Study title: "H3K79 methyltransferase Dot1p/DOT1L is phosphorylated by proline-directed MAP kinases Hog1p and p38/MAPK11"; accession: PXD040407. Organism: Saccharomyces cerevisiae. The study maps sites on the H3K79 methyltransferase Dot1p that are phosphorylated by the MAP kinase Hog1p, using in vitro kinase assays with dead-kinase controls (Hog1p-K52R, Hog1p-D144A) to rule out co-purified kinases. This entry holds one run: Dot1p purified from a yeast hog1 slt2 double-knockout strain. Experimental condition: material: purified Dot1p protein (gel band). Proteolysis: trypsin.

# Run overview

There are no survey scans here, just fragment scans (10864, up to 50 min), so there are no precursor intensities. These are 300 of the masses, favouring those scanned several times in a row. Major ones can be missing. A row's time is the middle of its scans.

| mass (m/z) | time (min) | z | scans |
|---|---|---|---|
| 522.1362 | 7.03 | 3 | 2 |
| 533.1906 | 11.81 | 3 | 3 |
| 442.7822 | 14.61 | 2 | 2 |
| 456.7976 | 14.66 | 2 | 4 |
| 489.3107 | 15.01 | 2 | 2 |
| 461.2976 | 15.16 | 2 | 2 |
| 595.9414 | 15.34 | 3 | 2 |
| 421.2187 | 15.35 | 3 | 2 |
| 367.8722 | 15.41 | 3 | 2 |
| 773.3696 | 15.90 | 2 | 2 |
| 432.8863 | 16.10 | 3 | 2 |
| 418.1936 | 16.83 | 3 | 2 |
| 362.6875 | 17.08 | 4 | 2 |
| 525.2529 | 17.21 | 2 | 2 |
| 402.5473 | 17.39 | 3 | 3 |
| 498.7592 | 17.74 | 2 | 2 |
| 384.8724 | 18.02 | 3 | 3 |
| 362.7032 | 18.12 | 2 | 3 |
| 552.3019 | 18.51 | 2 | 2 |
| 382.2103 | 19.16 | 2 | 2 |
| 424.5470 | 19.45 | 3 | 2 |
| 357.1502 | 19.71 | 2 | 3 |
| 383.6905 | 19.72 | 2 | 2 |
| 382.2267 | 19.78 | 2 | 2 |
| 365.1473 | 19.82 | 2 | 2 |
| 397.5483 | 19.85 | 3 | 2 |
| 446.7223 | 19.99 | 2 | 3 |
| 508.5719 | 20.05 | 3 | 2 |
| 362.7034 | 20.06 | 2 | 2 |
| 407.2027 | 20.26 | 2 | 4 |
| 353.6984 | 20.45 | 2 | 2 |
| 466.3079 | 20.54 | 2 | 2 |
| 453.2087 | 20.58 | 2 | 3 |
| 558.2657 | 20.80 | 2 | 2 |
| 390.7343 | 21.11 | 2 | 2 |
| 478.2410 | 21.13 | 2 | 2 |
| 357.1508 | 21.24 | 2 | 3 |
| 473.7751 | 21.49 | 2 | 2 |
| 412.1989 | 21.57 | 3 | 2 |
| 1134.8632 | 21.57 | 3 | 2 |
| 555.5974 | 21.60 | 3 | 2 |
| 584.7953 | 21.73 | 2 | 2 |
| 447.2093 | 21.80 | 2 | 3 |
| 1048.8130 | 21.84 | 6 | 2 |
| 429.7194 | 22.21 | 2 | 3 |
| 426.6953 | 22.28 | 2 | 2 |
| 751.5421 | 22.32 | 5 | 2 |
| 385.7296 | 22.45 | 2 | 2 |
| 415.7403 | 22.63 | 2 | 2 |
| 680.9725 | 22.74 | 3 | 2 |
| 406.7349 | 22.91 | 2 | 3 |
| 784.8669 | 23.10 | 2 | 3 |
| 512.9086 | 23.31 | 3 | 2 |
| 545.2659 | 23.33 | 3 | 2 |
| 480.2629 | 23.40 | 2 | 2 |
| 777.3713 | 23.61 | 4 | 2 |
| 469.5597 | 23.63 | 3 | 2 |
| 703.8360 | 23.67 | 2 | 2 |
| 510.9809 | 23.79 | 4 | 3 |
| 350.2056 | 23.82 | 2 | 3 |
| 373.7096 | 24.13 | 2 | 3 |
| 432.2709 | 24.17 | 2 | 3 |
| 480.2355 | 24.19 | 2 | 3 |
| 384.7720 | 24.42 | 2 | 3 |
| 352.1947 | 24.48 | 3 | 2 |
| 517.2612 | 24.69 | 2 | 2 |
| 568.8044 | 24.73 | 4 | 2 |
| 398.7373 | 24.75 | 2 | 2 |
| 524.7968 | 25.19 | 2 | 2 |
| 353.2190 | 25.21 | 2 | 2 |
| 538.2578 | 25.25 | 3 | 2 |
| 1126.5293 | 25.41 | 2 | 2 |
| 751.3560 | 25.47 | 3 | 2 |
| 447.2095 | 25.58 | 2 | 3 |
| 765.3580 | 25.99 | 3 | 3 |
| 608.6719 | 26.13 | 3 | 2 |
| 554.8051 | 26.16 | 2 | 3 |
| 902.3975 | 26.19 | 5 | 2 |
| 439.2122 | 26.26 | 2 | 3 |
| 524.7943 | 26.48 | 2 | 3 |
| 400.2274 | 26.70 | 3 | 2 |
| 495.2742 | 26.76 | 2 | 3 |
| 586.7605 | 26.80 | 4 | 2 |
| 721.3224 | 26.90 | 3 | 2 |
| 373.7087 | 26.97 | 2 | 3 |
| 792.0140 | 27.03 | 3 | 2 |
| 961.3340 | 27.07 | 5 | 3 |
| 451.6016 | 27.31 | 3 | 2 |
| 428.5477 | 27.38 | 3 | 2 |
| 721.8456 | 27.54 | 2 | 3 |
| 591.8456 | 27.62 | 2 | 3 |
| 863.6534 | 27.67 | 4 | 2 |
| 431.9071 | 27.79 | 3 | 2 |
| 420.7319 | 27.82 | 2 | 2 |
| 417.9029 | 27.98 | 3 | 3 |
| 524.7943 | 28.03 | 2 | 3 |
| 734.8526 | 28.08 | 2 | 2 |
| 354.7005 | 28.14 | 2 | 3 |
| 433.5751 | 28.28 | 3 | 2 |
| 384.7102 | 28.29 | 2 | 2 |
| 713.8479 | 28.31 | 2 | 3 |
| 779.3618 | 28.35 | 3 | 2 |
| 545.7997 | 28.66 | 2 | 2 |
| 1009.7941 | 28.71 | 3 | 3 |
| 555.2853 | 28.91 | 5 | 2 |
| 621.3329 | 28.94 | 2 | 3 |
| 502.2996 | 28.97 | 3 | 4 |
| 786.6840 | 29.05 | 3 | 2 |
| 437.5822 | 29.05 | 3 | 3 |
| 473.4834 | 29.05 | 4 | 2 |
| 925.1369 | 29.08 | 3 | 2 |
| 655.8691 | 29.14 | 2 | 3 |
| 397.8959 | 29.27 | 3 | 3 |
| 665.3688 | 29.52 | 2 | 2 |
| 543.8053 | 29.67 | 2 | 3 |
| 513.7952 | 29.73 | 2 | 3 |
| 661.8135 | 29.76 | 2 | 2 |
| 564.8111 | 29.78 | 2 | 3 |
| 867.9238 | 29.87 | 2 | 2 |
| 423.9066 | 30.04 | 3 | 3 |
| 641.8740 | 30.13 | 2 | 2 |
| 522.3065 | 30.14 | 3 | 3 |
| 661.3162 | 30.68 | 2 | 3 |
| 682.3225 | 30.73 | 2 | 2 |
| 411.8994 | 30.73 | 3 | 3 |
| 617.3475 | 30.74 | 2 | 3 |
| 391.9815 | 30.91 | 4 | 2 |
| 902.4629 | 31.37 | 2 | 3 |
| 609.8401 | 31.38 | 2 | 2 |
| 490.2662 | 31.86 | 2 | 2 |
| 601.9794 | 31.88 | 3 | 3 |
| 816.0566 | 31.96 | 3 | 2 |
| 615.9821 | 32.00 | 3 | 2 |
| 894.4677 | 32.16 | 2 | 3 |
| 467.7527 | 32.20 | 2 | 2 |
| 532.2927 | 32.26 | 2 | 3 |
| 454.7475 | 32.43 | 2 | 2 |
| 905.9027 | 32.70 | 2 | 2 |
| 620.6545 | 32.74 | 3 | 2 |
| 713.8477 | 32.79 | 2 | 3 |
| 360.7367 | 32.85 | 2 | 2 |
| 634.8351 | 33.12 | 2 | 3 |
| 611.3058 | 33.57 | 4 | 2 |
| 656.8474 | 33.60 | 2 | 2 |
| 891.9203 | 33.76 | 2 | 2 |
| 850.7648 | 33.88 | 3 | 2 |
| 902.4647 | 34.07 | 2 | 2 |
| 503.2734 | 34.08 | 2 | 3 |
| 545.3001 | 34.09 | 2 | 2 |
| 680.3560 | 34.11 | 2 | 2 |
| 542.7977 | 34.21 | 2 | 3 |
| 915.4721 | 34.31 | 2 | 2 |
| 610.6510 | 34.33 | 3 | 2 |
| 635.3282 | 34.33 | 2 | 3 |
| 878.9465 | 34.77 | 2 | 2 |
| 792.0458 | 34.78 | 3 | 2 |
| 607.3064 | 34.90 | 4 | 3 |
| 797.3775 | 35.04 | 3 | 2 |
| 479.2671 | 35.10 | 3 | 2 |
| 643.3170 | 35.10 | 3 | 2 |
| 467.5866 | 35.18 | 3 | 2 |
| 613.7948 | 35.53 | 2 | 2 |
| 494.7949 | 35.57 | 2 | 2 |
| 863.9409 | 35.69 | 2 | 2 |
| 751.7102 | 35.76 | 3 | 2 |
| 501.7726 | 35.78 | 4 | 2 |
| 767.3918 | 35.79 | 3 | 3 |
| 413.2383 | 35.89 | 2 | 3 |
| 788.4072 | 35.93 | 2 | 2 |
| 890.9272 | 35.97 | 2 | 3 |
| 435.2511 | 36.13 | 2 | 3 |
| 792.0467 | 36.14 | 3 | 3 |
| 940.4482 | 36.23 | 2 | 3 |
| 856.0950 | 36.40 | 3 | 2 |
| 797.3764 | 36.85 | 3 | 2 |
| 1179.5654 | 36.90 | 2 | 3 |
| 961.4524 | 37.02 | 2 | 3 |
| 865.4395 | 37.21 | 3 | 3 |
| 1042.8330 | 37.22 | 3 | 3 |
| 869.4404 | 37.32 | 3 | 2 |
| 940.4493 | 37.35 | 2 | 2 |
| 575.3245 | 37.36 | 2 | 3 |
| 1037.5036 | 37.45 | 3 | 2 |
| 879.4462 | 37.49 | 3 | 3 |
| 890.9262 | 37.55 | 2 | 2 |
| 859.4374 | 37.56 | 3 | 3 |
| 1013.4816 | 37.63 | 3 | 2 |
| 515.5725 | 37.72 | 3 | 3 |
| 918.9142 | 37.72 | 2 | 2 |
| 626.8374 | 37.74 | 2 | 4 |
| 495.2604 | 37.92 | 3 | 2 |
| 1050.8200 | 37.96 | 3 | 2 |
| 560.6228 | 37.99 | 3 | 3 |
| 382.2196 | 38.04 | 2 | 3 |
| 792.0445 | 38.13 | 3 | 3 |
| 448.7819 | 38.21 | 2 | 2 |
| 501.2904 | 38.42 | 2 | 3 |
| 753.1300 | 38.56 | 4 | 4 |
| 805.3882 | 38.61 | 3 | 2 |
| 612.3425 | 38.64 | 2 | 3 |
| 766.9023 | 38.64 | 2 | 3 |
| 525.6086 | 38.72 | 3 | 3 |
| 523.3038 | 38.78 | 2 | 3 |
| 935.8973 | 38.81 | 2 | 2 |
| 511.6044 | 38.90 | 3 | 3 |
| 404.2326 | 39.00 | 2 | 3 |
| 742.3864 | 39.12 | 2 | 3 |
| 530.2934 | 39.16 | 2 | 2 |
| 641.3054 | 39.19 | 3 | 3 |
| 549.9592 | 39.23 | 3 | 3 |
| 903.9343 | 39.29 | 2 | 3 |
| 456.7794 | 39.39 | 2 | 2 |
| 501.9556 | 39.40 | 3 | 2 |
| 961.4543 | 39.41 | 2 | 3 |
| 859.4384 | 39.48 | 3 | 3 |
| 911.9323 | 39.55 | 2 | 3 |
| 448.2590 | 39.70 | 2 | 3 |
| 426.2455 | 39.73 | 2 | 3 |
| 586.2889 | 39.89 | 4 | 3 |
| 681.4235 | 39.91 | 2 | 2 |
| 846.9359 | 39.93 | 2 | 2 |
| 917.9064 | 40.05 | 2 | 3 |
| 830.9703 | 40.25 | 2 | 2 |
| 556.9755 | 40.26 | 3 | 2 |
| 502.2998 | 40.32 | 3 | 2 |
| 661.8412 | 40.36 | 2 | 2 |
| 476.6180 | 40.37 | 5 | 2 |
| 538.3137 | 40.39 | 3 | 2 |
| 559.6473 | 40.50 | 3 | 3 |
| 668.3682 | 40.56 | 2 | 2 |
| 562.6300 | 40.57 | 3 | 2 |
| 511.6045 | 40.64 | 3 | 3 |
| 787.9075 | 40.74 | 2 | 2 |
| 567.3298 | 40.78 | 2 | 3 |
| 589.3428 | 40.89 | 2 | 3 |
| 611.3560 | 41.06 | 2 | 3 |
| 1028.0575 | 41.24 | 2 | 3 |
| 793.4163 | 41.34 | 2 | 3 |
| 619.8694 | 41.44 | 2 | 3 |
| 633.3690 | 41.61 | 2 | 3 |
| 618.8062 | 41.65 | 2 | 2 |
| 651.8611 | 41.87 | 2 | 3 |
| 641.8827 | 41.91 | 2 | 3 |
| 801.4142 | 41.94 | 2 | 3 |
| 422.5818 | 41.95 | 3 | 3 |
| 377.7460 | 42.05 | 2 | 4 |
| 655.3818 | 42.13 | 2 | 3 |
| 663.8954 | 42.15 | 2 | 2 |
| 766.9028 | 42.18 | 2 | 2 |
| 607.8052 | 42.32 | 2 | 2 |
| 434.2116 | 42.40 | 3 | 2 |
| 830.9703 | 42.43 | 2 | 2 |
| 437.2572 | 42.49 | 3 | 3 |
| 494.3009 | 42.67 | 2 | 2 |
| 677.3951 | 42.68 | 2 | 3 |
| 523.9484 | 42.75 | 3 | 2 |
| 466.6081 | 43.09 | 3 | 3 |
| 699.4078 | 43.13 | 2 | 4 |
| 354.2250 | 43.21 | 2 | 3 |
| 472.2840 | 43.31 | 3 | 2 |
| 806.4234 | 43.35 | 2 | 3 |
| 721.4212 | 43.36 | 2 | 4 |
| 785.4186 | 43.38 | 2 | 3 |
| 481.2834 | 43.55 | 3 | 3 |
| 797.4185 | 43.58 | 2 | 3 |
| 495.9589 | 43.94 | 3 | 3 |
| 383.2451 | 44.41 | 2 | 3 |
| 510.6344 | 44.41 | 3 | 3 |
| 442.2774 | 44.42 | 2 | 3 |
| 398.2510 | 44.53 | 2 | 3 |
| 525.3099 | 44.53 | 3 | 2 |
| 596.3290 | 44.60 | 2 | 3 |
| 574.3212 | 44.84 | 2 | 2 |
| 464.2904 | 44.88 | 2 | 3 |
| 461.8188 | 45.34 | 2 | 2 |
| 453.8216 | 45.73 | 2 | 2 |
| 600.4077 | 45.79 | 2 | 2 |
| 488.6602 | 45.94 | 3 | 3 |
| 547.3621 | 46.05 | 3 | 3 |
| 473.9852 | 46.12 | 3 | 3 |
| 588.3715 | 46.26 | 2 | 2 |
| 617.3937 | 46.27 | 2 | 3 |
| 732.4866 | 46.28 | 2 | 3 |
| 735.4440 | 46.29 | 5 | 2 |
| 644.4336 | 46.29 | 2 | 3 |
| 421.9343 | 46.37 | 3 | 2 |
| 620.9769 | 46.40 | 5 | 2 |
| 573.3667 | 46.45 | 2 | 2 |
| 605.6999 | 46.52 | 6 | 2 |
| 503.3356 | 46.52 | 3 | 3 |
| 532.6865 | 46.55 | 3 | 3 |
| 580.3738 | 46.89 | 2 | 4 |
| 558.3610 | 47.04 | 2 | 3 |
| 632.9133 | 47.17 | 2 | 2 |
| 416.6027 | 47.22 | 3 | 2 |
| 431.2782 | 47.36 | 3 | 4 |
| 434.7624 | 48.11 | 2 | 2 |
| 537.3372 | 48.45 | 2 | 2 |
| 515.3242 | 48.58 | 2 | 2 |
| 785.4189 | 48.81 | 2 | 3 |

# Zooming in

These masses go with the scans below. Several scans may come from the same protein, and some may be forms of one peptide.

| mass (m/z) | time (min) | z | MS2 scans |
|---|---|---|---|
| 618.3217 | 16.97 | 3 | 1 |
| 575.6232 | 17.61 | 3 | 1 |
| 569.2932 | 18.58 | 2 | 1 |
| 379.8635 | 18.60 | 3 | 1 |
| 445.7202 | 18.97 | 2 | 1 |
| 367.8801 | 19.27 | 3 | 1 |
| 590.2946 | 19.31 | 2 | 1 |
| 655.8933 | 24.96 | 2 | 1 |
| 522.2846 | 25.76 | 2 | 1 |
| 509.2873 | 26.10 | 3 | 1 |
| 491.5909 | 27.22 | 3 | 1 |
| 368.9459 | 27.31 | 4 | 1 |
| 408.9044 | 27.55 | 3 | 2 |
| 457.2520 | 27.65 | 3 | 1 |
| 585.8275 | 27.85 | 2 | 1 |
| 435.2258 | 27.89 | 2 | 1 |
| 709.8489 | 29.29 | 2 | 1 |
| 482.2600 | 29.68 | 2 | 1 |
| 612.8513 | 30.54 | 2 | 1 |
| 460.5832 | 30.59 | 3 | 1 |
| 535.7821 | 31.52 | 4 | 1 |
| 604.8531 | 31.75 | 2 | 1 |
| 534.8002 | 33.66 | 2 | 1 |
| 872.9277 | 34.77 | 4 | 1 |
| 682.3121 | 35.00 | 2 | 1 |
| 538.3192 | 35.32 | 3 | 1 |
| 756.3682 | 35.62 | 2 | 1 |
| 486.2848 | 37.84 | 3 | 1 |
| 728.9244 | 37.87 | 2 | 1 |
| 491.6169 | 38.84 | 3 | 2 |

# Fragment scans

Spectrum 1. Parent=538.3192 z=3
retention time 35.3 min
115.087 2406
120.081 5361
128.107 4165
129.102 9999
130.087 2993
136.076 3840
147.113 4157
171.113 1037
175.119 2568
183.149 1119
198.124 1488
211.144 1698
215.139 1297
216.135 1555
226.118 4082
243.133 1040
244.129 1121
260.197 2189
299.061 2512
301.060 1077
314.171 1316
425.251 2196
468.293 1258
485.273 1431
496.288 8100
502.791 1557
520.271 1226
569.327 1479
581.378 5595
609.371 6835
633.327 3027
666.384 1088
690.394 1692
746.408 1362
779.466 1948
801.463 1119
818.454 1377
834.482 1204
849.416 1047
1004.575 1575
Hits: {"[Delta:H(2)C(2)]-RIEAIPQIDKYLK": "80%", "anything else": "20%"}
Protein: Glutathione S-transferase class-mu 26 kDa isozyme (P08515, Schistosoma japonicum), if the peptide is right
Ions assigned: y1-H2O 129.10, b4 496.29, b5 609.37, a5 581.38, y1 147.11, imm(Y) 136.08, y1-NH3 130.09, b3 425.25, y2 260.20, y6 779.47, y8 1004.58, y8 2+ 502.79, internal QIDK 485.27, internal IEA 314.17, a4 468.29, b7 834.48, y5 666.38

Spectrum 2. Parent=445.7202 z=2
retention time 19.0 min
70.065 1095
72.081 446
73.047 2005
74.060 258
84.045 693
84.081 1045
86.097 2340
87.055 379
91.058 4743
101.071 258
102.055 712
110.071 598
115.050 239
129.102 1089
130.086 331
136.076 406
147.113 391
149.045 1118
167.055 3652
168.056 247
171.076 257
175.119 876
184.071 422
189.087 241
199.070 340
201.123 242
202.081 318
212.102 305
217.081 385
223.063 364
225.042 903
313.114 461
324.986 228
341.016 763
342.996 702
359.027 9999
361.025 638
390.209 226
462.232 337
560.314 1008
Hits: {"GGSEIGTNR": "98%"}
Protein: ATP-dependent 6-phosphofructokinase subunit alpha (PFK1, P16861) (or a close relative)
Ions assigned: imm(L/I) 86.10, y5 560.31, y1 175.12, imm(E) 102.06, imm(E-H2O) 84.05, b4-H2O 313.11, b3-H2O 184.07, a2 87.06, b3 202.08, imm(T) 74.06, b2 115.05, y3 390.21

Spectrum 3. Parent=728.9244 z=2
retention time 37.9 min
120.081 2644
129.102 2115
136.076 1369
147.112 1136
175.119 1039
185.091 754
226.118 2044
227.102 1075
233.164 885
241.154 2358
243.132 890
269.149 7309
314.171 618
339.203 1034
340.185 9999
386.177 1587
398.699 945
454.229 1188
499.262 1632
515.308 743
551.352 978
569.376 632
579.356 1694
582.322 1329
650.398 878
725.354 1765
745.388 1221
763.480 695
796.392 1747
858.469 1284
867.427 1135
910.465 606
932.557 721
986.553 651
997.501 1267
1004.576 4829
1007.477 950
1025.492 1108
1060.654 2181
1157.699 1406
Hits: {"[Delta:H(2)C(2)]-IEAIPQIDKYLK": "35%", "anything else": "65%"}
Protein: Glutathione S-transferase class-mu 26 kDa isozyme (P08515, Schistosoma japonicum), if the peptide is right
Ions assigned: b3 340.19, b2 269.15, y8 1004.58, a2 241.15, y1-H2O 129.10, internal PQ 226.12, imm(Y) 136.08, internal PQIDK 582.32, internal PQIDKY 745.39, internal PQID 454.23, y1 147.11, internal IPQ 339.20, y4 551.35, internal EAI 314.17

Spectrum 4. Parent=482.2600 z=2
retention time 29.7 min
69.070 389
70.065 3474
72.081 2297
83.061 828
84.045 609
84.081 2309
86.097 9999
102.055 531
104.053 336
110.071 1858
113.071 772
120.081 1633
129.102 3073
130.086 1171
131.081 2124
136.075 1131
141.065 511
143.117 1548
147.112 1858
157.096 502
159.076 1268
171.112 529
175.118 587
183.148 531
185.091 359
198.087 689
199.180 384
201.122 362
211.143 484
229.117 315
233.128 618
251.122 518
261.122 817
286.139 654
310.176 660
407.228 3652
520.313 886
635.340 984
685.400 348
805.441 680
Hits: {"ASGIDLPYK": "99%"}
Protein: Bifunctional protein GAL10 (GAL10, P04397)
Ions assigned: imm(L/I) 86.10, y3 407.23, imm(P) 70.07, y1-H2O 129.10, imm(K-NH3) 84.08, a2 131.08, y1 147.11, internal GI-CO 143.12, b2 159.08, y1-NH3 130.09, imm(Y) 136.08, y5 635.34, y4 520.31, internal PY 261.12, b3-H2O 198.09, y7 805.44, y2 310.18, internal GID 286.14, internal PY-CO 233.13, internal LP-CO 183.15, internal GI 171.11, b2-H2O 141.07, internal LP 211.14, internal ID-CO 201.12, internal ID 229.12

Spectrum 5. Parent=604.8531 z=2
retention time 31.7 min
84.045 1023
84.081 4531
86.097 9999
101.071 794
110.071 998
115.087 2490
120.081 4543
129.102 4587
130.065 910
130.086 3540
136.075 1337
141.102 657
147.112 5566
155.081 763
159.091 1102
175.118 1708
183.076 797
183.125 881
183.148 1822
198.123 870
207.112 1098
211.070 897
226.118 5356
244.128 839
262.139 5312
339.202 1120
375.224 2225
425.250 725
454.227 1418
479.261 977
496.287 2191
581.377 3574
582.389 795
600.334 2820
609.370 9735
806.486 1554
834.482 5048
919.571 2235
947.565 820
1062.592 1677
Hits: {"[Delta:H(2)C(2)]-RIEAIPQIDK": "85%", "anything else": "15%"}
Protein: Glutathione S-transferase class-mu 26 kDa isozyme (P08515, Schistosoma japonicum)
Ions assigned: imm(L/I) 86.10, b5 609.37, y1 147.11, internal PQ 226.12, y2 262.14, b7 834.48, y1-H2O 129.10, imm(K-NH3) 84.08, a5 581.38, y1-NH3 130.09, y5 600.33, a8 919.57, y3 375.22, b4 496.29, b9 1062.59, a7 806.49, internal PQID 454.23, internal IPQ 339.20, imm(E-H2O) 84.05, b4-NH3 479.26, b1 183.13, internal PQ-CO 198.12, y2-H2O 244.13, b8 947.57, imm(Q) 101.07, b3 425.25

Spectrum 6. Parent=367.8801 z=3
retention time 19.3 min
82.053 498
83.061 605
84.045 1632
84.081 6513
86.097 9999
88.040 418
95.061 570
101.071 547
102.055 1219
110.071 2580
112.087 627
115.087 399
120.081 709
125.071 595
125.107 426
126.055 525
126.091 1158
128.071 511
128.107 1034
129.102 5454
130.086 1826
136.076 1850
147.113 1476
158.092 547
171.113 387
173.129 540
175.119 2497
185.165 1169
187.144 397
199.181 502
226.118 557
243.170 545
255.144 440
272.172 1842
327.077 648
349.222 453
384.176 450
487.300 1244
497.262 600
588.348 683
Hits: no peptide assigned

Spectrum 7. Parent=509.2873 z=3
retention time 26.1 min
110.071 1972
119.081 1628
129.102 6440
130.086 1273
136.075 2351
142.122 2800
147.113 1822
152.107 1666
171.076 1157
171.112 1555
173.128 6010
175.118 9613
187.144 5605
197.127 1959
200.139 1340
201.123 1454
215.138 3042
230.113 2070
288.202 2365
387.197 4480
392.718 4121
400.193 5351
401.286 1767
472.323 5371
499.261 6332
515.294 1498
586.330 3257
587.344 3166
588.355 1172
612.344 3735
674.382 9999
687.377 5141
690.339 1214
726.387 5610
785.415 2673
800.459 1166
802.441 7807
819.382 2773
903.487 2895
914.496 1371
Hits: {"RAGDVLNLTAKPDR": "99%"}
Protein: Bifunctional protein GAL10 (GAL10, P04397)
Ions assigned: y1 175.12, b5 499.26, b7 726.39, b4 400.19, y6 687.38, y3 387.20, b6 612.34, y5 586.33, y4 515.29, y8 914.50, y7 800.46

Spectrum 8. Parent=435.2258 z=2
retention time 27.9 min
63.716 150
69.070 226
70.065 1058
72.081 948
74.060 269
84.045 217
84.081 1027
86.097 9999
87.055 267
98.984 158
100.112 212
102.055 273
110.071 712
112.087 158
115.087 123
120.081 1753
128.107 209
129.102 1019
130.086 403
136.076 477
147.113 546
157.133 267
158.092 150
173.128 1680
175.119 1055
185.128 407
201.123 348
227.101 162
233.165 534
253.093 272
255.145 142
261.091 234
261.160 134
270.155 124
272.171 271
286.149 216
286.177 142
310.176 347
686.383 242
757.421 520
Hits: no reliable match

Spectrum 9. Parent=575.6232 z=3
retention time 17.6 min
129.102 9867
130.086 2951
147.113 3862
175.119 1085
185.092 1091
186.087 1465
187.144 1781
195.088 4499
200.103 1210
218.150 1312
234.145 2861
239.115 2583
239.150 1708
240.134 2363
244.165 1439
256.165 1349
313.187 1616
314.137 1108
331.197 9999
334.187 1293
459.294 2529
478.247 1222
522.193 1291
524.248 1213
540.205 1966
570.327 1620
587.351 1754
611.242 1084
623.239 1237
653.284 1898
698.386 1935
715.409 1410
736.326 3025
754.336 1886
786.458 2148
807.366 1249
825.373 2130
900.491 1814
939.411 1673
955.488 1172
Hits: {"ITHGDETANAQQKPSK": "99%"}
Protein: Transcriptional regulatory protein DOT6 (DOT6, P40059)
Ions assigned: y3 331.20, y1-H2O 129.10, internal HG 195.09, y1 147.11, b7-H2O 736.33, y1-NH3 130.09, y2 234.15, internal TH 239.12, y4 459.29, b8 825.37, y6-NH3 698.39, b6 653.28, b7 754.34, y8 900.49, a2 187.14, y5 587.35, b9 939.41, y5-NH3 570.33, y3-H2O 313.19, internal AN 186.09, y6 715.41, b3-H2O 334.19, b8-H2O 807.37, b5 524.25, internal AQ 200.10, internal PS 185.09

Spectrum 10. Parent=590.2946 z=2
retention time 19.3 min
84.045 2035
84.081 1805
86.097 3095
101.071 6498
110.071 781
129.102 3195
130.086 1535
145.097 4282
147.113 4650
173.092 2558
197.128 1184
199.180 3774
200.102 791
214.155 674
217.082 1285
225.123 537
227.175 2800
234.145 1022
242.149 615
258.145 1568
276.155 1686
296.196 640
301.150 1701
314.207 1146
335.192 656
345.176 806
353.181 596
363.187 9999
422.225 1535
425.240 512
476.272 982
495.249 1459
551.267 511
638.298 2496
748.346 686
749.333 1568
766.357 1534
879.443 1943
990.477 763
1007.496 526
Hits: {"TAQLQSESTSK": "99%"}
Protein: Bifunctional protein GAL10 (GAL10, P04397)
Ions assigned: imm(Q) 101.07, y1 147.11, a2 145.10, y1-H2O 129.10, imm(L/I) 86.10, b2 173.09, y6 638.30, imm(E-H2O) 84.05, y8 879.44, imm(K-NH3) 84.08, b3 301.15, y7-NH3 749.33, y1-NH3 130.09, y4 422.23, y7 766.36, y9-H2O 2+ 495.25, internal SE 217.08, y2 234.15, internal AQ 200.10, y9-NH3 990.48, y7-H2O 748.35, internal QL-CO 214.16, y3 335.19, internal QL 242.15, y9 1007.50, y5 551.27

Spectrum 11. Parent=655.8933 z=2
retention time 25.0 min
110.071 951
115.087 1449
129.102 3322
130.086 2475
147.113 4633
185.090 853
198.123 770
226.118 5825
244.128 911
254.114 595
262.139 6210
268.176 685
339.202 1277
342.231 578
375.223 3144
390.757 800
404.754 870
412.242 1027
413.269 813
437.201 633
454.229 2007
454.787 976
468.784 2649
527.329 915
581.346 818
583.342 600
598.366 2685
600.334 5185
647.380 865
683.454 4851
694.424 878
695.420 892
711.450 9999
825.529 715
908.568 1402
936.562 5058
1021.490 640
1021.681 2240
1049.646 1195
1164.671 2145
Compared with scan 5, this peptide measures about 102.08 Da heavier. The peaks in common include scan 5's y1, y2, y3 and y5. Shifted by that mass: scan 5's b3 to 527.33 (b4 here), b4 to 598.37 (b5 here), b5 to 711.45 (b6 here), b7 to 936.56 (b8 here), b8 to 1049.65 (b9 here).
Hits: {"KRIEAIPQIDK": "99%"}
Protein: Glutathione S-transferase class-mu 26 kDa isozyme (P08515, Schistosoma japonicum)
Ions assigned: b6 711.45, y2 262.14, internal PQ 226.12, y5 600.33, b8 936.56, a6 683.45, y1 147.11, y1-H2O 129.10, y3 375.22, b5 598.37, b8 2+ 468.78, y1-NH3 130.09, b10 1164.67, internal PQID 454.23, a8 908.57, internal IPQ 339.20, b9 1049.65, b4 527.33, y2-H2O 244.13, b6-NH3 694.42, b7 2+ 404.75, precursor-NH3 2+ 647.38, internal PQ-CO 198.12, b2-NH3 268.18

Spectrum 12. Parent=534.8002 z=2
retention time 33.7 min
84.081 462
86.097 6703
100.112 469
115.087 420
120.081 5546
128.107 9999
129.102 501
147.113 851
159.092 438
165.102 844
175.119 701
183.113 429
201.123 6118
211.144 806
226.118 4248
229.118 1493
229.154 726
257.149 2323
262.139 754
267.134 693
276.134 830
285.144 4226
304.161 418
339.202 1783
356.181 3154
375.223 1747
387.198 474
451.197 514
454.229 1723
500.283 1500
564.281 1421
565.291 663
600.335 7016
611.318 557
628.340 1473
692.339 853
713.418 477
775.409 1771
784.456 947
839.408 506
Compared with scan 11, this peptide measures about 242.19 Da lighter. Recurring here: scan 11's y1, y2, y3 and y5. Moved by the same mass: scan 11's b4 to 285.14 (b2 here), b5 to 356.18 (b3 here).
Hits: {"[Acetyl]-IEAIPQIDK": "80%", "anything else": "20%"}
Protein: Glutathione S-transferase class-mu 26 kDa isozyme (P08515, Schistosoma japonicum), if the peptide is right
Ions assigned: a1 128.11, y5 600.34, imm(L/I) 86.10, internal ID-CO 201.12, internal PQ 226.12, b2 285.14, b3 356.18, a2 257.15, internal IPQ 339.20, y3 375.22, internal PQID 454.23, internal ID 229.12, y7 784.46, y1 147.11, internal IP 211.14, y2 262.14, b2-H2O 267.13, y1-H2O 129.10, y6 713.42, imm(K-NH3) 84.08

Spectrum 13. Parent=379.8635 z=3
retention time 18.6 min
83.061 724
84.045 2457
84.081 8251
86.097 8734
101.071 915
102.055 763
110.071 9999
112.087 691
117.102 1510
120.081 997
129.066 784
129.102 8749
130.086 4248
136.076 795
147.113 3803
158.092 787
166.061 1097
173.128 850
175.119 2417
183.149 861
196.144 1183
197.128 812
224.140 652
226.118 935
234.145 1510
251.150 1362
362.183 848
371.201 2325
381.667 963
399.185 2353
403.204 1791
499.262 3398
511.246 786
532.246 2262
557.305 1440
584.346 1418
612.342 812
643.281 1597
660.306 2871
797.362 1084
Hits: {"VQIHQEGNGR": "99%"}
Protein: CCR4-Not complex 3'-5'-exoribonuclease subunit Ccr4 (CCR4, P31384)
Ions assigned: imm(H) 110.07, imm(L/I) 86.10, y6 660.31, imm(E-H2O) 84.05, y1 175.12, y7 2+ 399.19, y5 532.25, y4 403.20, y6-NH3 643.28, y7 797.36, imm(Q) 101.07, y1-NH3 158.09, y9-NH3 2+ 511.25, imm(E) 102.06, imm(R-NH3) 112.09

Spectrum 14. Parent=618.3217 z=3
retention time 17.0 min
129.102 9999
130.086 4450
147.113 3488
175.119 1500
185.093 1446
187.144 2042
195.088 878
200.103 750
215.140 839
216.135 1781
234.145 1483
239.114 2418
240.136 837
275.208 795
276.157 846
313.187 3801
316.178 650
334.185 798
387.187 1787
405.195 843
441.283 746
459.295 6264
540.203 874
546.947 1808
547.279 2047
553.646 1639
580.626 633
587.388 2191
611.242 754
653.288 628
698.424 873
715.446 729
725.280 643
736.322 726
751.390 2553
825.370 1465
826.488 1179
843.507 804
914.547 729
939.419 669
Compared with scan 9, the neutral mass is about 128.10 Da heavier. The peaks in common include scan 9's b6, b8, b9 and y1. Shifted by that mass: scan 9's y3 to 459.30 (y4 here), y4 to 587.39 (y5 here), y5 to 715.45 (y6 here), y6 to 843.51 (y7 here).
Hits: {"ITHGDETANAQQKPSKK": "99%"}
Protein: Transcriptional regulatory protein DOT6 (DOT6, P40059)
Ions assigned: y1-H2O 129.10, y4 459.30, y1-NH3 130.09, internal KPS 313.19, y1 147.11, y14 2+ 751.39, internal TH 239.11, y5 587.39, y15 3+ M+1 547.28, a2 187.14, y15 3+ 546.95, internal SK 216.14, b8 825.37, internal PS 185.09, y7-NH3 826.49, internal HG 195.09, y6-NH3 698.42, b2 215.14, y7 843.51, b3-H2O 334.19, y2 275.21, internal AQ 200.10, y4-H2O 441.28, y6 715.45, y8 914.55, b7-H2O 736.32, b9 939.42, y16 3+ 580.63, b6 653.29

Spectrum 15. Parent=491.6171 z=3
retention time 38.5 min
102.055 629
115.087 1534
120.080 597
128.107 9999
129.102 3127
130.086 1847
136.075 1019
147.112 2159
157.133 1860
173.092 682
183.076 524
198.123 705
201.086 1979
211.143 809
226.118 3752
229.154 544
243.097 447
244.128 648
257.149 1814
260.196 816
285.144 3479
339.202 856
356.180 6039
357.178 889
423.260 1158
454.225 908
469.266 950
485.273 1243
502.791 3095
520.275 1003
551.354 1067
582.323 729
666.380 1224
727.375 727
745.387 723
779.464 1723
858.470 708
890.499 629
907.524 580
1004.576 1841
Hits: {"[Acetyl]-IEAIPQIDKYLK": "90%"}
Protein: Glutathione S-transferase class-mu 26 kDa isozyme (P08515, Schistosoma japonicum)
Ions assigned: a1 128.11, b3 356.18, internal PQ 226.12, b2 285.14, y1-H2O 129.10, y8 2+ 502.79, y1 147.11, internal EA 201.09, y1-NH3 130.09, y8 1004.58, a2 257.15, y6 779.46, internal QIDK 485.27, y5 666.38, y3 423.26, y4 551.35, imm(Y) 136.08, internal IDKY 520.28, b4 469.27, internal PQID 454.23, internal QID 357.18, internal IPQ 339.20, y2 260.20, internal IP 211.14, internal PQIDK 582.32, internal PQIDKY 745.39, internal PQ-CO 198.12, internal EA-CO 173.09, internal DK 244.13, imm(E) 102.06, y7-NH3 890.50, y7 907.52, internal EA-H2O 183.08

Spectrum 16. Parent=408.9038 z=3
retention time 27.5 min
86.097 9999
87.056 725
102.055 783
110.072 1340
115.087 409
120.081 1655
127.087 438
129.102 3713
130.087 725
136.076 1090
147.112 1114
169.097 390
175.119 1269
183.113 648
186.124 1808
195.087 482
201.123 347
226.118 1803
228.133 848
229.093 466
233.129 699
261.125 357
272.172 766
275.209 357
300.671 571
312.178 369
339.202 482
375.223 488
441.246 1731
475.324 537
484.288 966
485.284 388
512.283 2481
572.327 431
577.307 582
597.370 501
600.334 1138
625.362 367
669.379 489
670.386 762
Against scan 5, the neutral mass is about 16.00 Da heavier. Recurring here: scan 5's y1, y3 and y5. Moved by the same mass: that scan's b3 to 441.25, b4 to 512.28, b5 to 625.36.
Hits: {"[Acetyl]-RIEAIPQIDK": "80%", "anything else": "20%"}
Protein: Glutathione S-transferase class-mu 26 kDa isozyme (P08515, Schistosoma japonicum), if the peptide is right
Ions assigned: imm(L/I) 86.10, y1-H2O 129.10, b4 512.28, internal PQ 226.12, b3 441.25, y5 600.33, y1 147.11, a4 484.29, imm(E) 102.06, y1-NH3 130.09, y5 2+ 300.67, a5 597.37, y3 375.22, internal IPQ 339.20, b5 625.36

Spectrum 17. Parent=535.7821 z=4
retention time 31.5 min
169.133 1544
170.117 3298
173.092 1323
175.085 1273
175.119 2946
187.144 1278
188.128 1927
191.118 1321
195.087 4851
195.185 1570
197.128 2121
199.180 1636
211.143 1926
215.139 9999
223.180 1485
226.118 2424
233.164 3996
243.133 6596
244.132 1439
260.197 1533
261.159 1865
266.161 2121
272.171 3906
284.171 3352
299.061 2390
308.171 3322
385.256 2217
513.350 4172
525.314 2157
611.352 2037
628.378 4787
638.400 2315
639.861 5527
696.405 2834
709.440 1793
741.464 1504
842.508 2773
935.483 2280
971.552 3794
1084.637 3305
Hits: {"IELFAN[Deamidated]GKDEANQALLQHK": "65%", "IELFANGKDEAN[Deamidated]QALLQHK": "10%", "IELFANGKDEANQ[Deamidated]ALLQHK": "5%", "anything else": "20%"}
Protein: CCR4-Not complex 3'-5'-exoribonuclease subunit Ccr4 (CCR4, P31384), if the peptide is right
Ions assigned under the best match: a2 215.14, b2 243.13, y2 284.17, y5 638.40, y4 525.31, y2-H2O 266.16, y6 709.44

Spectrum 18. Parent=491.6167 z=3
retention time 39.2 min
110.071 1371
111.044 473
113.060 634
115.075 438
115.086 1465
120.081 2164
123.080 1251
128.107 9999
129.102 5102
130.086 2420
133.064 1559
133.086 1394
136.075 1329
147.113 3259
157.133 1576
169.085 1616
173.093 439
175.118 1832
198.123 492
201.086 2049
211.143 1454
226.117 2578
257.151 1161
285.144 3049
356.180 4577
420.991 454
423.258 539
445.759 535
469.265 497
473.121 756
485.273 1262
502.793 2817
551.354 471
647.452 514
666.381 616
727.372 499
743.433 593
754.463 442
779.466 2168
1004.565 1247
Same precursor as scan 15. Shared peaks include that scan's b4, y1, y3, y4, y5, y6, y8 and y8 2+.
Hits: {"[Acetyl]-IEAIPQIDKYLK": "85%", "anything else": "15%"}
Protein: Glutathione S-transferase class-mu 26 kDa isozyme (P08515, Schistosoma japonicum)
Ions assigned: a1 128.11, y1-H2O 129.10, b3 356.18, y1 147.11, b2 285.14, y8 2+ 502.79, internal PQ 226.12, y1-NH3 130.09, y6 779.47, internal EA 201.09, internal IP 211.14, imm(Y) 136.08, internal QIDK 485.27, y8 1004.57, a2 257.15, y5 666.38, y3 423.26, b4 469.27, internal PQ-CO 198.12, y4 551.35, internal EA-CO 173.09

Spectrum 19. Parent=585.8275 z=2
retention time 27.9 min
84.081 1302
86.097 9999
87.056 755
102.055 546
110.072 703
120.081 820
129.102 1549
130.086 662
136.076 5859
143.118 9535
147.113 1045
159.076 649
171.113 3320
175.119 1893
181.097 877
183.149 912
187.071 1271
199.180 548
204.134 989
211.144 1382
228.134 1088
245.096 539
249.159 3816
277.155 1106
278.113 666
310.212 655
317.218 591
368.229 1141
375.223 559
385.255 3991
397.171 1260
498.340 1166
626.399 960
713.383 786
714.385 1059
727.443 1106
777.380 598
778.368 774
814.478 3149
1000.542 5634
Hits: {"AVGESTQIPLR": "99%"}
Protein: Bifunctional protein GAL10 (GAL10, P04397)
Ions assigned: imm(L/I) 86.10, a2 143.12, y9 1000.54, y3 385.26, b2 171.11, y7 814.48, y1 175.12, internal IP 211.14, internal GE 187.07, y4 498.34, y3-NH3 368.23, y6 727.44, b3 228.13, y5 626.40, internal IP-CO 183.15, internal GE-CO 159.08, imm(E) 102.06

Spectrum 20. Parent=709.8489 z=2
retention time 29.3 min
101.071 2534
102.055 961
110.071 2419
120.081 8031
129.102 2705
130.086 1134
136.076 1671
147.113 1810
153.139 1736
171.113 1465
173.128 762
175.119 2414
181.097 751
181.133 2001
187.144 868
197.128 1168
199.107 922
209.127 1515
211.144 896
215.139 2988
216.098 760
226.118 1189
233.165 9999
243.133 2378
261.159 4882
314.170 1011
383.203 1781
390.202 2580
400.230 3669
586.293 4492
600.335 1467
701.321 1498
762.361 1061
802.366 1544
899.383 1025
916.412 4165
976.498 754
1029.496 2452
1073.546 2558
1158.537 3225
Hits: {"FIEINTDGEPQR": "99%"}
Protein: CCR4-Not complex 3'-5'-exoribonuclease subunit Ccr4 (CCR4, P31384)
Ions assigned: a2 233.17, imm(F) 120.08, b2 261.16, y5 586.29, y8 916.41, y3 400.23, y10 1158.54, internal IE-CO 215.14, b3 390.20, imm(Q) 101.07, y9 1029.50, y1 175.12, internal IE 243.13, y3-NH3 383.20, y7 802.37, y6 701.32, internal PQ 226.12, y8-NH3 899.38, imm(E) 102.06, internal NT 216.10

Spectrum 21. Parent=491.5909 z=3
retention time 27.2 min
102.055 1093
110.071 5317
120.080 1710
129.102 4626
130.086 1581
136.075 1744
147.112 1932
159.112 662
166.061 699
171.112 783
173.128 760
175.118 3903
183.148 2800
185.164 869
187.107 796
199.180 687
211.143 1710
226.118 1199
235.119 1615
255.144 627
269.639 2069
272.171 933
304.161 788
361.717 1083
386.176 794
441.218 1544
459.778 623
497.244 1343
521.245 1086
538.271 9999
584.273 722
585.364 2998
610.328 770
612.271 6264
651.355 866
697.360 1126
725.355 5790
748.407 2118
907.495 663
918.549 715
Hits: {"DNRPEIPLPHER": "99%"}
Protein: CCR4-Not complex 3'-5'-exoribonuclease subunit Ccr4 (CCR4, P31384)
Ions assigned: y4 538.27, b5 612.27, b6 725.36, imm(H) 110.07, y1 175.12, internal IP-CO 183.15, y6 748.41, y4 2+ 269.64, internal IP 211.14, internal PH 235.12, y3 441.22, internal NRPE 497.24, a6 697.36, imm(E) 102.06, y4-NH3 521.25, y5 651.36, b3 386.18, y2 304.16, a5 584.27

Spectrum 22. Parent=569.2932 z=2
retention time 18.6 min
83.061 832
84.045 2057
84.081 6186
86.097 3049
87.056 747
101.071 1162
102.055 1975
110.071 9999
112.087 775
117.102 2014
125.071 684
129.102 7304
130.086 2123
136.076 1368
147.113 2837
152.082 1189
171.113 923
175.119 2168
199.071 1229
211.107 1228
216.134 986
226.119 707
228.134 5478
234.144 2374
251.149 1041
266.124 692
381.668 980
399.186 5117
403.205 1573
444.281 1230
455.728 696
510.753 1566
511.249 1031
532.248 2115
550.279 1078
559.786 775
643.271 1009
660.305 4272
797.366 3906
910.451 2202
The same neutral mass as scan 13, at another charge and at about the same time. Shared peaks include that scan's y1, y4, y5, y6, y7 and y7 2+.
Hits: {"VQIHQEGNGR": "99%"}
Protein: CCR4-Not complex 3'-5'-exoribonuclease subunit Ccr4 (CCR4, P31384)
Ions assigned: imm(H) 110.07, b2 228.13, y7 2+ 399.19, y6 660.31, y7 797.37, imm(L/I) 86.10, y8 910.45, y1 175.12, y5 532.25, imm(E-H2O) 84.05, imm(E) 102.06, y4 403.21, y9-H2O 2+ 510.75, b2-NH3 211.11, imm(Q) 101.07, internal IH 251.15, y9-NH3 2+ 511.25, imm(R-NH3) 112.09, imm(N) 87.06, y8 2+ 455.73, internal HQ 266.12

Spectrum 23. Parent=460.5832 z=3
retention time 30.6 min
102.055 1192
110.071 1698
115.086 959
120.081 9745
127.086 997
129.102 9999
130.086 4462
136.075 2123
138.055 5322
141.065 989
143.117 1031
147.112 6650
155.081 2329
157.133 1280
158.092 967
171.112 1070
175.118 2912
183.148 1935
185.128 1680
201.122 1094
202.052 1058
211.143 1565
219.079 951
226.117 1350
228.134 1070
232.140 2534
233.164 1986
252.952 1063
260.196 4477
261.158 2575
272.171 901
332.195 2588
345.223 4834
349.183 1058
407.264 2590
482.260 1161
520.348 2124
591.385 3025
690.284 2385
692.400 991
Hits: {"AM[Oxidation]NKDNVALFLK": "99%"}
Protein: CCR4-Not complex 3'-5'-exoribonuclease subunit Ccr4 (CCR4, P31384)
Ions assigned: y1-H2O 129.10, imm(F) 120.08, y1 147.11, y2 260.20, y1-NH3 130.09, y5 591.39, y3 407.26, internal ALF 332.20, b6 690.28, b2-CH4SO 155.08, y4 520.35, b2 219.08

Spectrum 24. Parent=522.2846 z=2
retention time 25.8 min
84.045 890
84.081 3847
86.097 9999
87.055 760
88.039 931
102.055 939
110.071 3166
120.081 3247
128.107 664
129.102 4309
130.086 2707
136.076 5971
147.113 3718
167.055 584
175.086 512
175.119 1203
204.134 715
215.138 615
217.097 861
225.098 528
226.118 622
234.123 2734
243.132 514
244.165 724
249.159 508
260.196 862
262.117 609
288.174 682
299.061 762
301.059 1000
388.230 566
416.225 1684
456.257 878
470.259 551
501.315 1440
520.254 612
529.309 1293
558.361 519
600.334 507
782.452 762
Hits: {"NFSHNLALK": "99%"}
Protein: CCR4-Not complex 3'-5'-exoribonuclease subunit Ccr4 (CCR4, P31384)
Ions assigned: imm(L/I) 86.10, y1-H2O 129.10, imm(K-NH3) 84.08, y1 147.11, imm(F) 120.08, imm(H) 110.07, a2 234.12, y1-NH3 130.09, y8-H2O 2+ 456.26, y2 260.20, y7 782.45, a1 87.06, b2 262.12, internal SH 225.10, y5 558.36

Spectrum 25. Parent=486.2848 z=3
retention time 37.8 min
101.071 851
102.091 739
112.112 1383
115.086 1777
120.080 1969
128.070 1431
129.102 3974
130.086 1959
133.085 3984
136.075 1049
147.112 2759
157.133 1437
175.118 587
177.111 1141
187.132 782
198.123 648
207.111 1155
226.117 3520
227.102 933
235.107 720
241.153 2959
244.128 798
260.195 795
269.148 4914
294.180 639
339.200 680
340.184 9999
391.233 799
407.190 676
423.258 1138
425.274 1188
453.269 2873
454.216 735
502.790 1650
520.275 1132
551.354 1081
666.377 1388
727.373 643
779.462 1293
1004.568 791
Against scan 18, the neutral mass is about 16.00 Da lighter. The peaks in common include scan 18's y1, y3, y4, y5, y6, y8 and y8 2+. Shifted by that mass: scan 18's b2 to 269.15, b3 to 340.18, b4 to 453.27.
Hits: {"[Delta:H(2)C(2)]-IEAIPQIDKYLK": "85%", "anything else": "15%"}
Protein: Glutathione S-transferase class-mu 26 kDa isozyme (P08515, Schistosoma japonicum)
Ions assigned: b3 340.18, b2 269.15, y1-H2O 129.10, internal PQ 226.12, a2 241.15, b4 453.27, y1 147.11, y1-NH3 130.09, y8 2+ 502.79, y5 666.38, a1 112.11, y6 779.46, a4 425.27, y3 423.26, internal IDKY 520.28, y4 551.35, imm(Y) 136.08, imm(Q) 101.07, internal DK 244.13, y2 260.20, y8 1004.57, internal IPQ 339.20, internal DKY 407.19, internal PQ-CO 198.12

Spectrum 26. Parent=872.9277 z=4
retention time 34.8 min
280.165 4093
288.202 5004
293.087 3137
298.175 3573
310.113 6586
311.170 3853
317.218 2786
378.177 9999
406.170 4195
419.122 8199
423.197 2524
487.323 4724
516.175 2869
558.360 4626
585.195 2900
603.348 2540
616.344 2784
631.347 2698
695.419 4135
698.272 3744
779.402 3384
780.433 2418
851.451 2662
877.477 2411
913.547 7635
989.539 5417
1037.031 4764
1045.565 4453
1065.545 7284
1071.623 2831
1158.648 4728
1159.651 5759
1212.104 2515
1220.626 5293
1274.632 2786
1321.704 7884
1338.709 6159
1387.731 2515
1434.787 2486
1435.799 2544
Hits: {"[Acetyl]-M[Oxidation]NDPSLLGYPNVGPQQQQQQQQQQHAGLLGK": "90%"}
Protein: CCR4-Not complex 3'-5'-exoribonuclease subunit Ccr4 (CCR4, P31384)
Ions assigned: b3 419.12, y19 2+ 1065.55, y22 2+ 1220.63, y18 2+ 1037.03, y5 487.32, y6 558.36, y7 695.42, internal PSL-H2O 280.17, internal PNV 311.17, internal PSL 298.18, b5-H2O 585.20, b4 516.18, y3 317.22, internal PSLLGY 631.35, y22-NH3 2+ 1212.10

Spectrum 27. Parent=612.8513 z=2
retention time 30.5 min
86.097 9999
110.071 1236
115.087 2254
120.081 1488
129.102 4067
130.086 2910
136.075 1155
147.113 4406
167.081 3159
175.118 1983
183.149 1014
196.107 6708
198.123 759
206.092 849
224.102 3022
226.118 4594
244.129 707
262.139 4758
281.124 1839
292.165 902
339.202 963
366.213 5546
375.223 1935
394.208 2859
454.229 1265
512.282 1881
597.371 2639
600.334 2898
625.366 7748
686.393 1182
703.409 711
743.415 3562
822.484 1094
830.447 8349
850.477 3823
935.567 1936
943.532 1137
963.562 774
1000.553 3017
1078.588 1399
Against scan 5, the neutral mass is about 16.00 Da heavier. Shared peaks include scan 5's y1, y2, y3 and y5. Shifted by that mass: scan 5's b4 to 512.28, b5 to 625.37, b7 to 850.48, b8 to 963.56, b9 to 1078.59.
Hits: {"[Acetyl]-RIEAIPQIDK": "65%", "anything else": "35%"}
Protein: Glutathione S-transferase class-mu 26 kDa isozyme (P08515, Schistosoma japonicum), if the peptide is right
Ions assigned: imm(L/I) 86.10, b5 625.37, y2 262.14, y1 147.11, y1-H2O 129.10, b7 850.48, y1-NH3 130.09, y5 600.33, a5 597.37, a8 935.57, y3 375.22, b4 512.28, b9 1078.59, internal PQID 454.23, a7 822.48, internal IPQ 339.20, b8 963.56, y2-H2O 244.13

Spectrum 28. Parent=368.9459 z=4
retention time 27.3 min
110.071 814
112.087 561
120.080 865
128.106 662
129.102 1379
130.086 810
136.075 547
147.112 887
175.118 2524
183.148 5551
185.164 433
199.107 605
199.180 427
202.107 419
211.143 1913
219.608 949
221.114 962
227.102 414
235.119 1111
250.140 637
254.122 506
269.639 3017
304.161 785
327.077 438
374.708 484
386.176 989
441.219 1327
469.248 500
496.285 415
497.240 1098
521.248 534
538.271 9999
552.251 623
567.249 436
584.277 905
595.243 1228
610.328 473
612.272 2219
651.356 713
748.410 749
Same neutral mass as scan 21, at another charge and at about the same time. Recurring here: scan 21's b5, y1, y2, y3, y4, y4 2+, y5 and y6.
Hits: {"DNRPEIPLPHER": "99%"}
Protein: CCR4-Not complex 3'-5'-exoribonuclease subunit Ccr4 (CCR4, P31384)
Ions assigned: y4 538.27, internal IP-CO 183.15, y4 2+ 269.64, y1 175.12, b5 612.27, internal IP 211.14, y3 441.22, b5-NH3 595.24, internal PH 235.12, b3 386.18, y3 2+ 221.11, a5 584.28, imm(H) 110.07, y2 304.16, y6 748.41, y5 651.36, y6 3+ 250.14, internal PE-CO 199.11, imm(R-NH3) 112.09, y4-NH3 521.25, y6 2+ 374.71, internal RPEI 496.29, internal PE 227.10

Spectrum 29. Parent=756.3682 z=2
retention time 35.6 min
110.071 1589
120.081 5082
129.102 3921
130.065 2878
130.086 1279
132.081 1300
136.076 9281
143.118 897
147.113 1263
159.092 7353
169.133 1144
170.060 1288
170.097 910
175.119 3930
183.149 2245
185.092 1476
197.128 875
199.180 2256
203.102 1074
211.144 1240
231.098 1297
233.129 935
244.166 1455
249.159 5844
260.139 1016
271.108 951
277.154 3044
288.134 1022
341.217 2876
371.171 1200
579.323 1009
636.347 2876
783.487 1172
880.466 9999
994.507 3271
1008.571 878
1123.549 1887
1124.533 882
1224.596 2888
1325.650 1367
Hits: {"WTTENPFGYQLR": "99%"}
Protein: Bifunctional protein GAL10 (GAL10, P04397)
Ions assigned: y7 880.47, imm(Y) 136.08, imm(W) 159.09, imm(F) 120.08, y1 175.12, y8 994.51, y10 1224.60, y5 636.35, y9 1123.55, internal TT-H2O 185.09, y11 1325.65, internal TE 231.10, b3-H2O 371.17, internal TT 203.10, b2 288.13, a2 260.14, y4 579.32

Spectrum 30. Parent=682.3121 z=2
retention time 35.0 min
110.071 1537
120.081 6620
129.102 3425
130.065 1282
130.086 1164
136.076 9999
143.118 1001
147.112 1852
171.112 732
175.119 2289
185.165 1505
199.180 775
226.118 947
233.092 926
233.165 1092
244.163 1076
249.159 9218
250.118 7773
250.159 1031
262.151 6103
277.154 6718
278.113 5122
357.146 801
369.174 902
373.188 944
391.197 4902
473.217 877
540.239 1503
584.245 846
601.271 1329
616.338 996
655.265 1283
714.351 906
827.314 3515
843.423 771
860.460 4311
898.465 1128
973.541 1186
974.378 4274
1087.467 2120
Hits: {"LYIFGDDYDSR": "99%"}
Protein: Bifunctional protein GAL10 (GAL10, P04397)
Ions assigned: imm(Y) 136.08, a2 249.16, b2 277.15, imm(F) 120.08, y2 262.15, y8 974.38, y7 827.31, y1 175.12, y9 1087.47, y4 540.24, y5 655.27

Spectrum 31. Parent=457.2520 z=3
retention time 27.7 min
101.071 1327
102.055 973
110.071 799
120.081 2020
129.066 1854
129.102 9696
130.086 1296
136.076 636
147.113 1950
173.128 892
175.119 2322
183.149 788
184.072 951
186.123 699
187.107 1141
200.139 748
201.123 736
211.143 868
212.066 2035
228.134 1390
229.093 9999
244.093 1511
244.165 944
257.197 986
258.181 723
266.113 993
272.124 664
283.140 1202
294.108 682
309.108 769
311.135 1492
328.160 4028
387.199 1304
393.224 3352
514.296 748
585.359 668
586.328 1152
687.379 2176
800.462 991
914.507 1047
Compared with scan 7, this peptide measures about 156.11 Da lighter. Recurring here: that scan's y1, y3, y5, y6, y7 and y8. Shifted by that mass: that scan's b4 to 244.09 (b3 here).
Hits: {"AGDVLNLTAKPDR": "99%"}
Protein: Bifunctional protein GAL10 (GAL10, P04397)
Ions assigned: y1 175.12, y6 687.38, b2 129.07, b3 244.09, a2 101.07, y3 387.20, y5 586.33, y8 914.51, y7 800.46, y9 2+ 514.30, internal GDV 272.12

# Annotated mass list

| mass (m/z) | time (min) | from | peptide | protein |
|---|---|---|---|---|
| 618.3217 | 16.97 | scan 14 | ITHGDETANAQQKPSKK | DOT6 |
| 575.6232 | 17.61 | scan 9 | ITHGDETANAQQKPSK | DOT6 |
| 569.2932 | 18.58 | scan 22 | VQIHQEGNGR | CCR4 |
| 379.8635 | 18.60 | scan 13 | VQIHQEGNGR | CCR4 |
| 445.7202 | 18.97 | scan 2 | GGSEIGTNR | PFK1 (or a close relative) |
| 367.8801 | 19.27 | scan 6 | unknown | - |
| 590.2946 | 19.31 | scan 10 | TAQLQSESTSK | GAL10 |
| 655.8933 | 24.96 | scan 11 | KRIEAIPQIDK | Glutathione S-transferase class-mu 26 kDa isozyme (P08515) |
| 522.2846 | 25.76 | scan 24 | NFSHNLALK | CCR4 |
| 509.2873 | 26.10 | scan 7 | RAGDVLNLTAKPDR | GAL10 |
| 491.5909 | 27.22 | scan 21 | DNRPEIPLPHER | CCR4 |
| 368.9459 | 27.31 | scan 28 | DNRPEIPLPHER | CCR4 |
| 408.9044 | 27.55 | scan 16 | [Acetyl]-RIEAIPQIDK (uncertain) | Glutathione S-transferase class-mu 26 kDa isozyme (P08515), if the peptide is right |
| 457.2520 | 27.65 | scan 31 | AGDVLNLTAKPDR | GAL10 |
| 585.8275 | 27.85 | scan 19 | AVGESTQIPLR | GAL10 |
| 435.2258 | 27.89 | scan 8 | unknown | - |
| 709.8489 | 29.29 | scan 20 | FIEINTDGEPQR | CCR4 |
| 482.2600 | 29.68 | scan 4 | ASGIDLPYK | GAL10 |
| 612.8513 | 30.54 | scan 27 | [Acetyl]-RIEAIPQIDK (uncertain) | Glutathione S-transferase class-mu 26 kDa isozyme (P08515), if the peptide is right |
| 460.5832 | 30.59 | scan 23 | AM[Oxidation]NKDNVALFLK | CCR4 |
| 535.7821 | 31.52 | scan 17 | IELFAN[Deamidated]GKDEANQALLQHK (uncertain) | CCR4, if the peptide is right |
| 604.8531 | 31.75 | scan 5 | [Delta:H(2)C(2)]-RIEAIPQIDK | Glutathione S-transferase class-mu 26 kDa isozyme (P08515) |
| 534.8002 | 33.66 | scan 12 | [Acetyl]-IEAIPQIDK (uncertain) | Glutathione S-transferase class-mu 26 kDa isozyme (P08515), if the peptide is right |
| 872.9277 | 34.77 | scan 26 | [Acetyl]-M[Oxidation]NDPSLLGYPNVGPQQQQQQQQQQHAGLLGK | CCR4 |
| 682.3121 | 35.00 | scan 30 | LYIFGDDYDSR | GAL10 |
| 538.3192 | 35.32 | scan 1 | [Delta:H(2)C(2)]-RIEAIPQIDKYLK (uncertain) | Glutathione S-transferase class-mu 26 kDa isozyme (P08515), if the peptide is right |
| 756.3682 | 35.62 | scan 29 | WTTENPFGYQLR | GAL10 |
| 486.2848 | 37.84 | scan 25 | [Delta:H(2)C(2)]-IEAIPQIDKYLK | Glutathione S-transferase class-mu 26 kDa isozyme (P08515) |
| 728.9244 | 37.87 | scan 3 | [Delta:H(2)C(2)]-IEAIPQIDKYLK (only a guess) | Glutathione S-transferase class-mu 26 kDa isozyme (P08515), if the peptide is right |
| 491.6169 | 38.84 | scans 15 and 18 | [Acetyl]-IEAIPQIDKYLK | Glutathione S-transferase class-mu 26 kDa isozyme (P08515) |

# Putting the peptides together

- Scans 4, 7, 10, 19, 29, 30 and 31: 7 peptides of Bifunctional protein GAL10 (GAL10, P04397). These scans cover residues 2-12, 96-106, 230-240, 298-306, 311-324 and 347-358 of its 699 residues.
- Scans 5, 11, 15, 18 and 25: 3 peptides of Glutathione S-transferase class-mu 26 kDa isozyme (P08515, Schistosoma japonicum). These scans cover residues 181-194 of its 218 residues. Scans 1, 3, 12, 16 and 27 may belong here too.
- Scans 9 and 14: 2 peptides of Transcriptional regulatory protein DOT6 (DOT6, P40059). These scans cover residues 140-156 of its 670 residues.
- Scans 13, 20, 21, 22, 23, 24, 26 and 28: 6 peptides of CCR4-Not complex 3'-5'-exoribonuclease subunit Ccr4 (CCR4, P31384). These scans cover residues 1-31, 460-471, 473-484, 638-649, 731-740 and 749-757 of its 837 residues. Scan 17 may belong here too.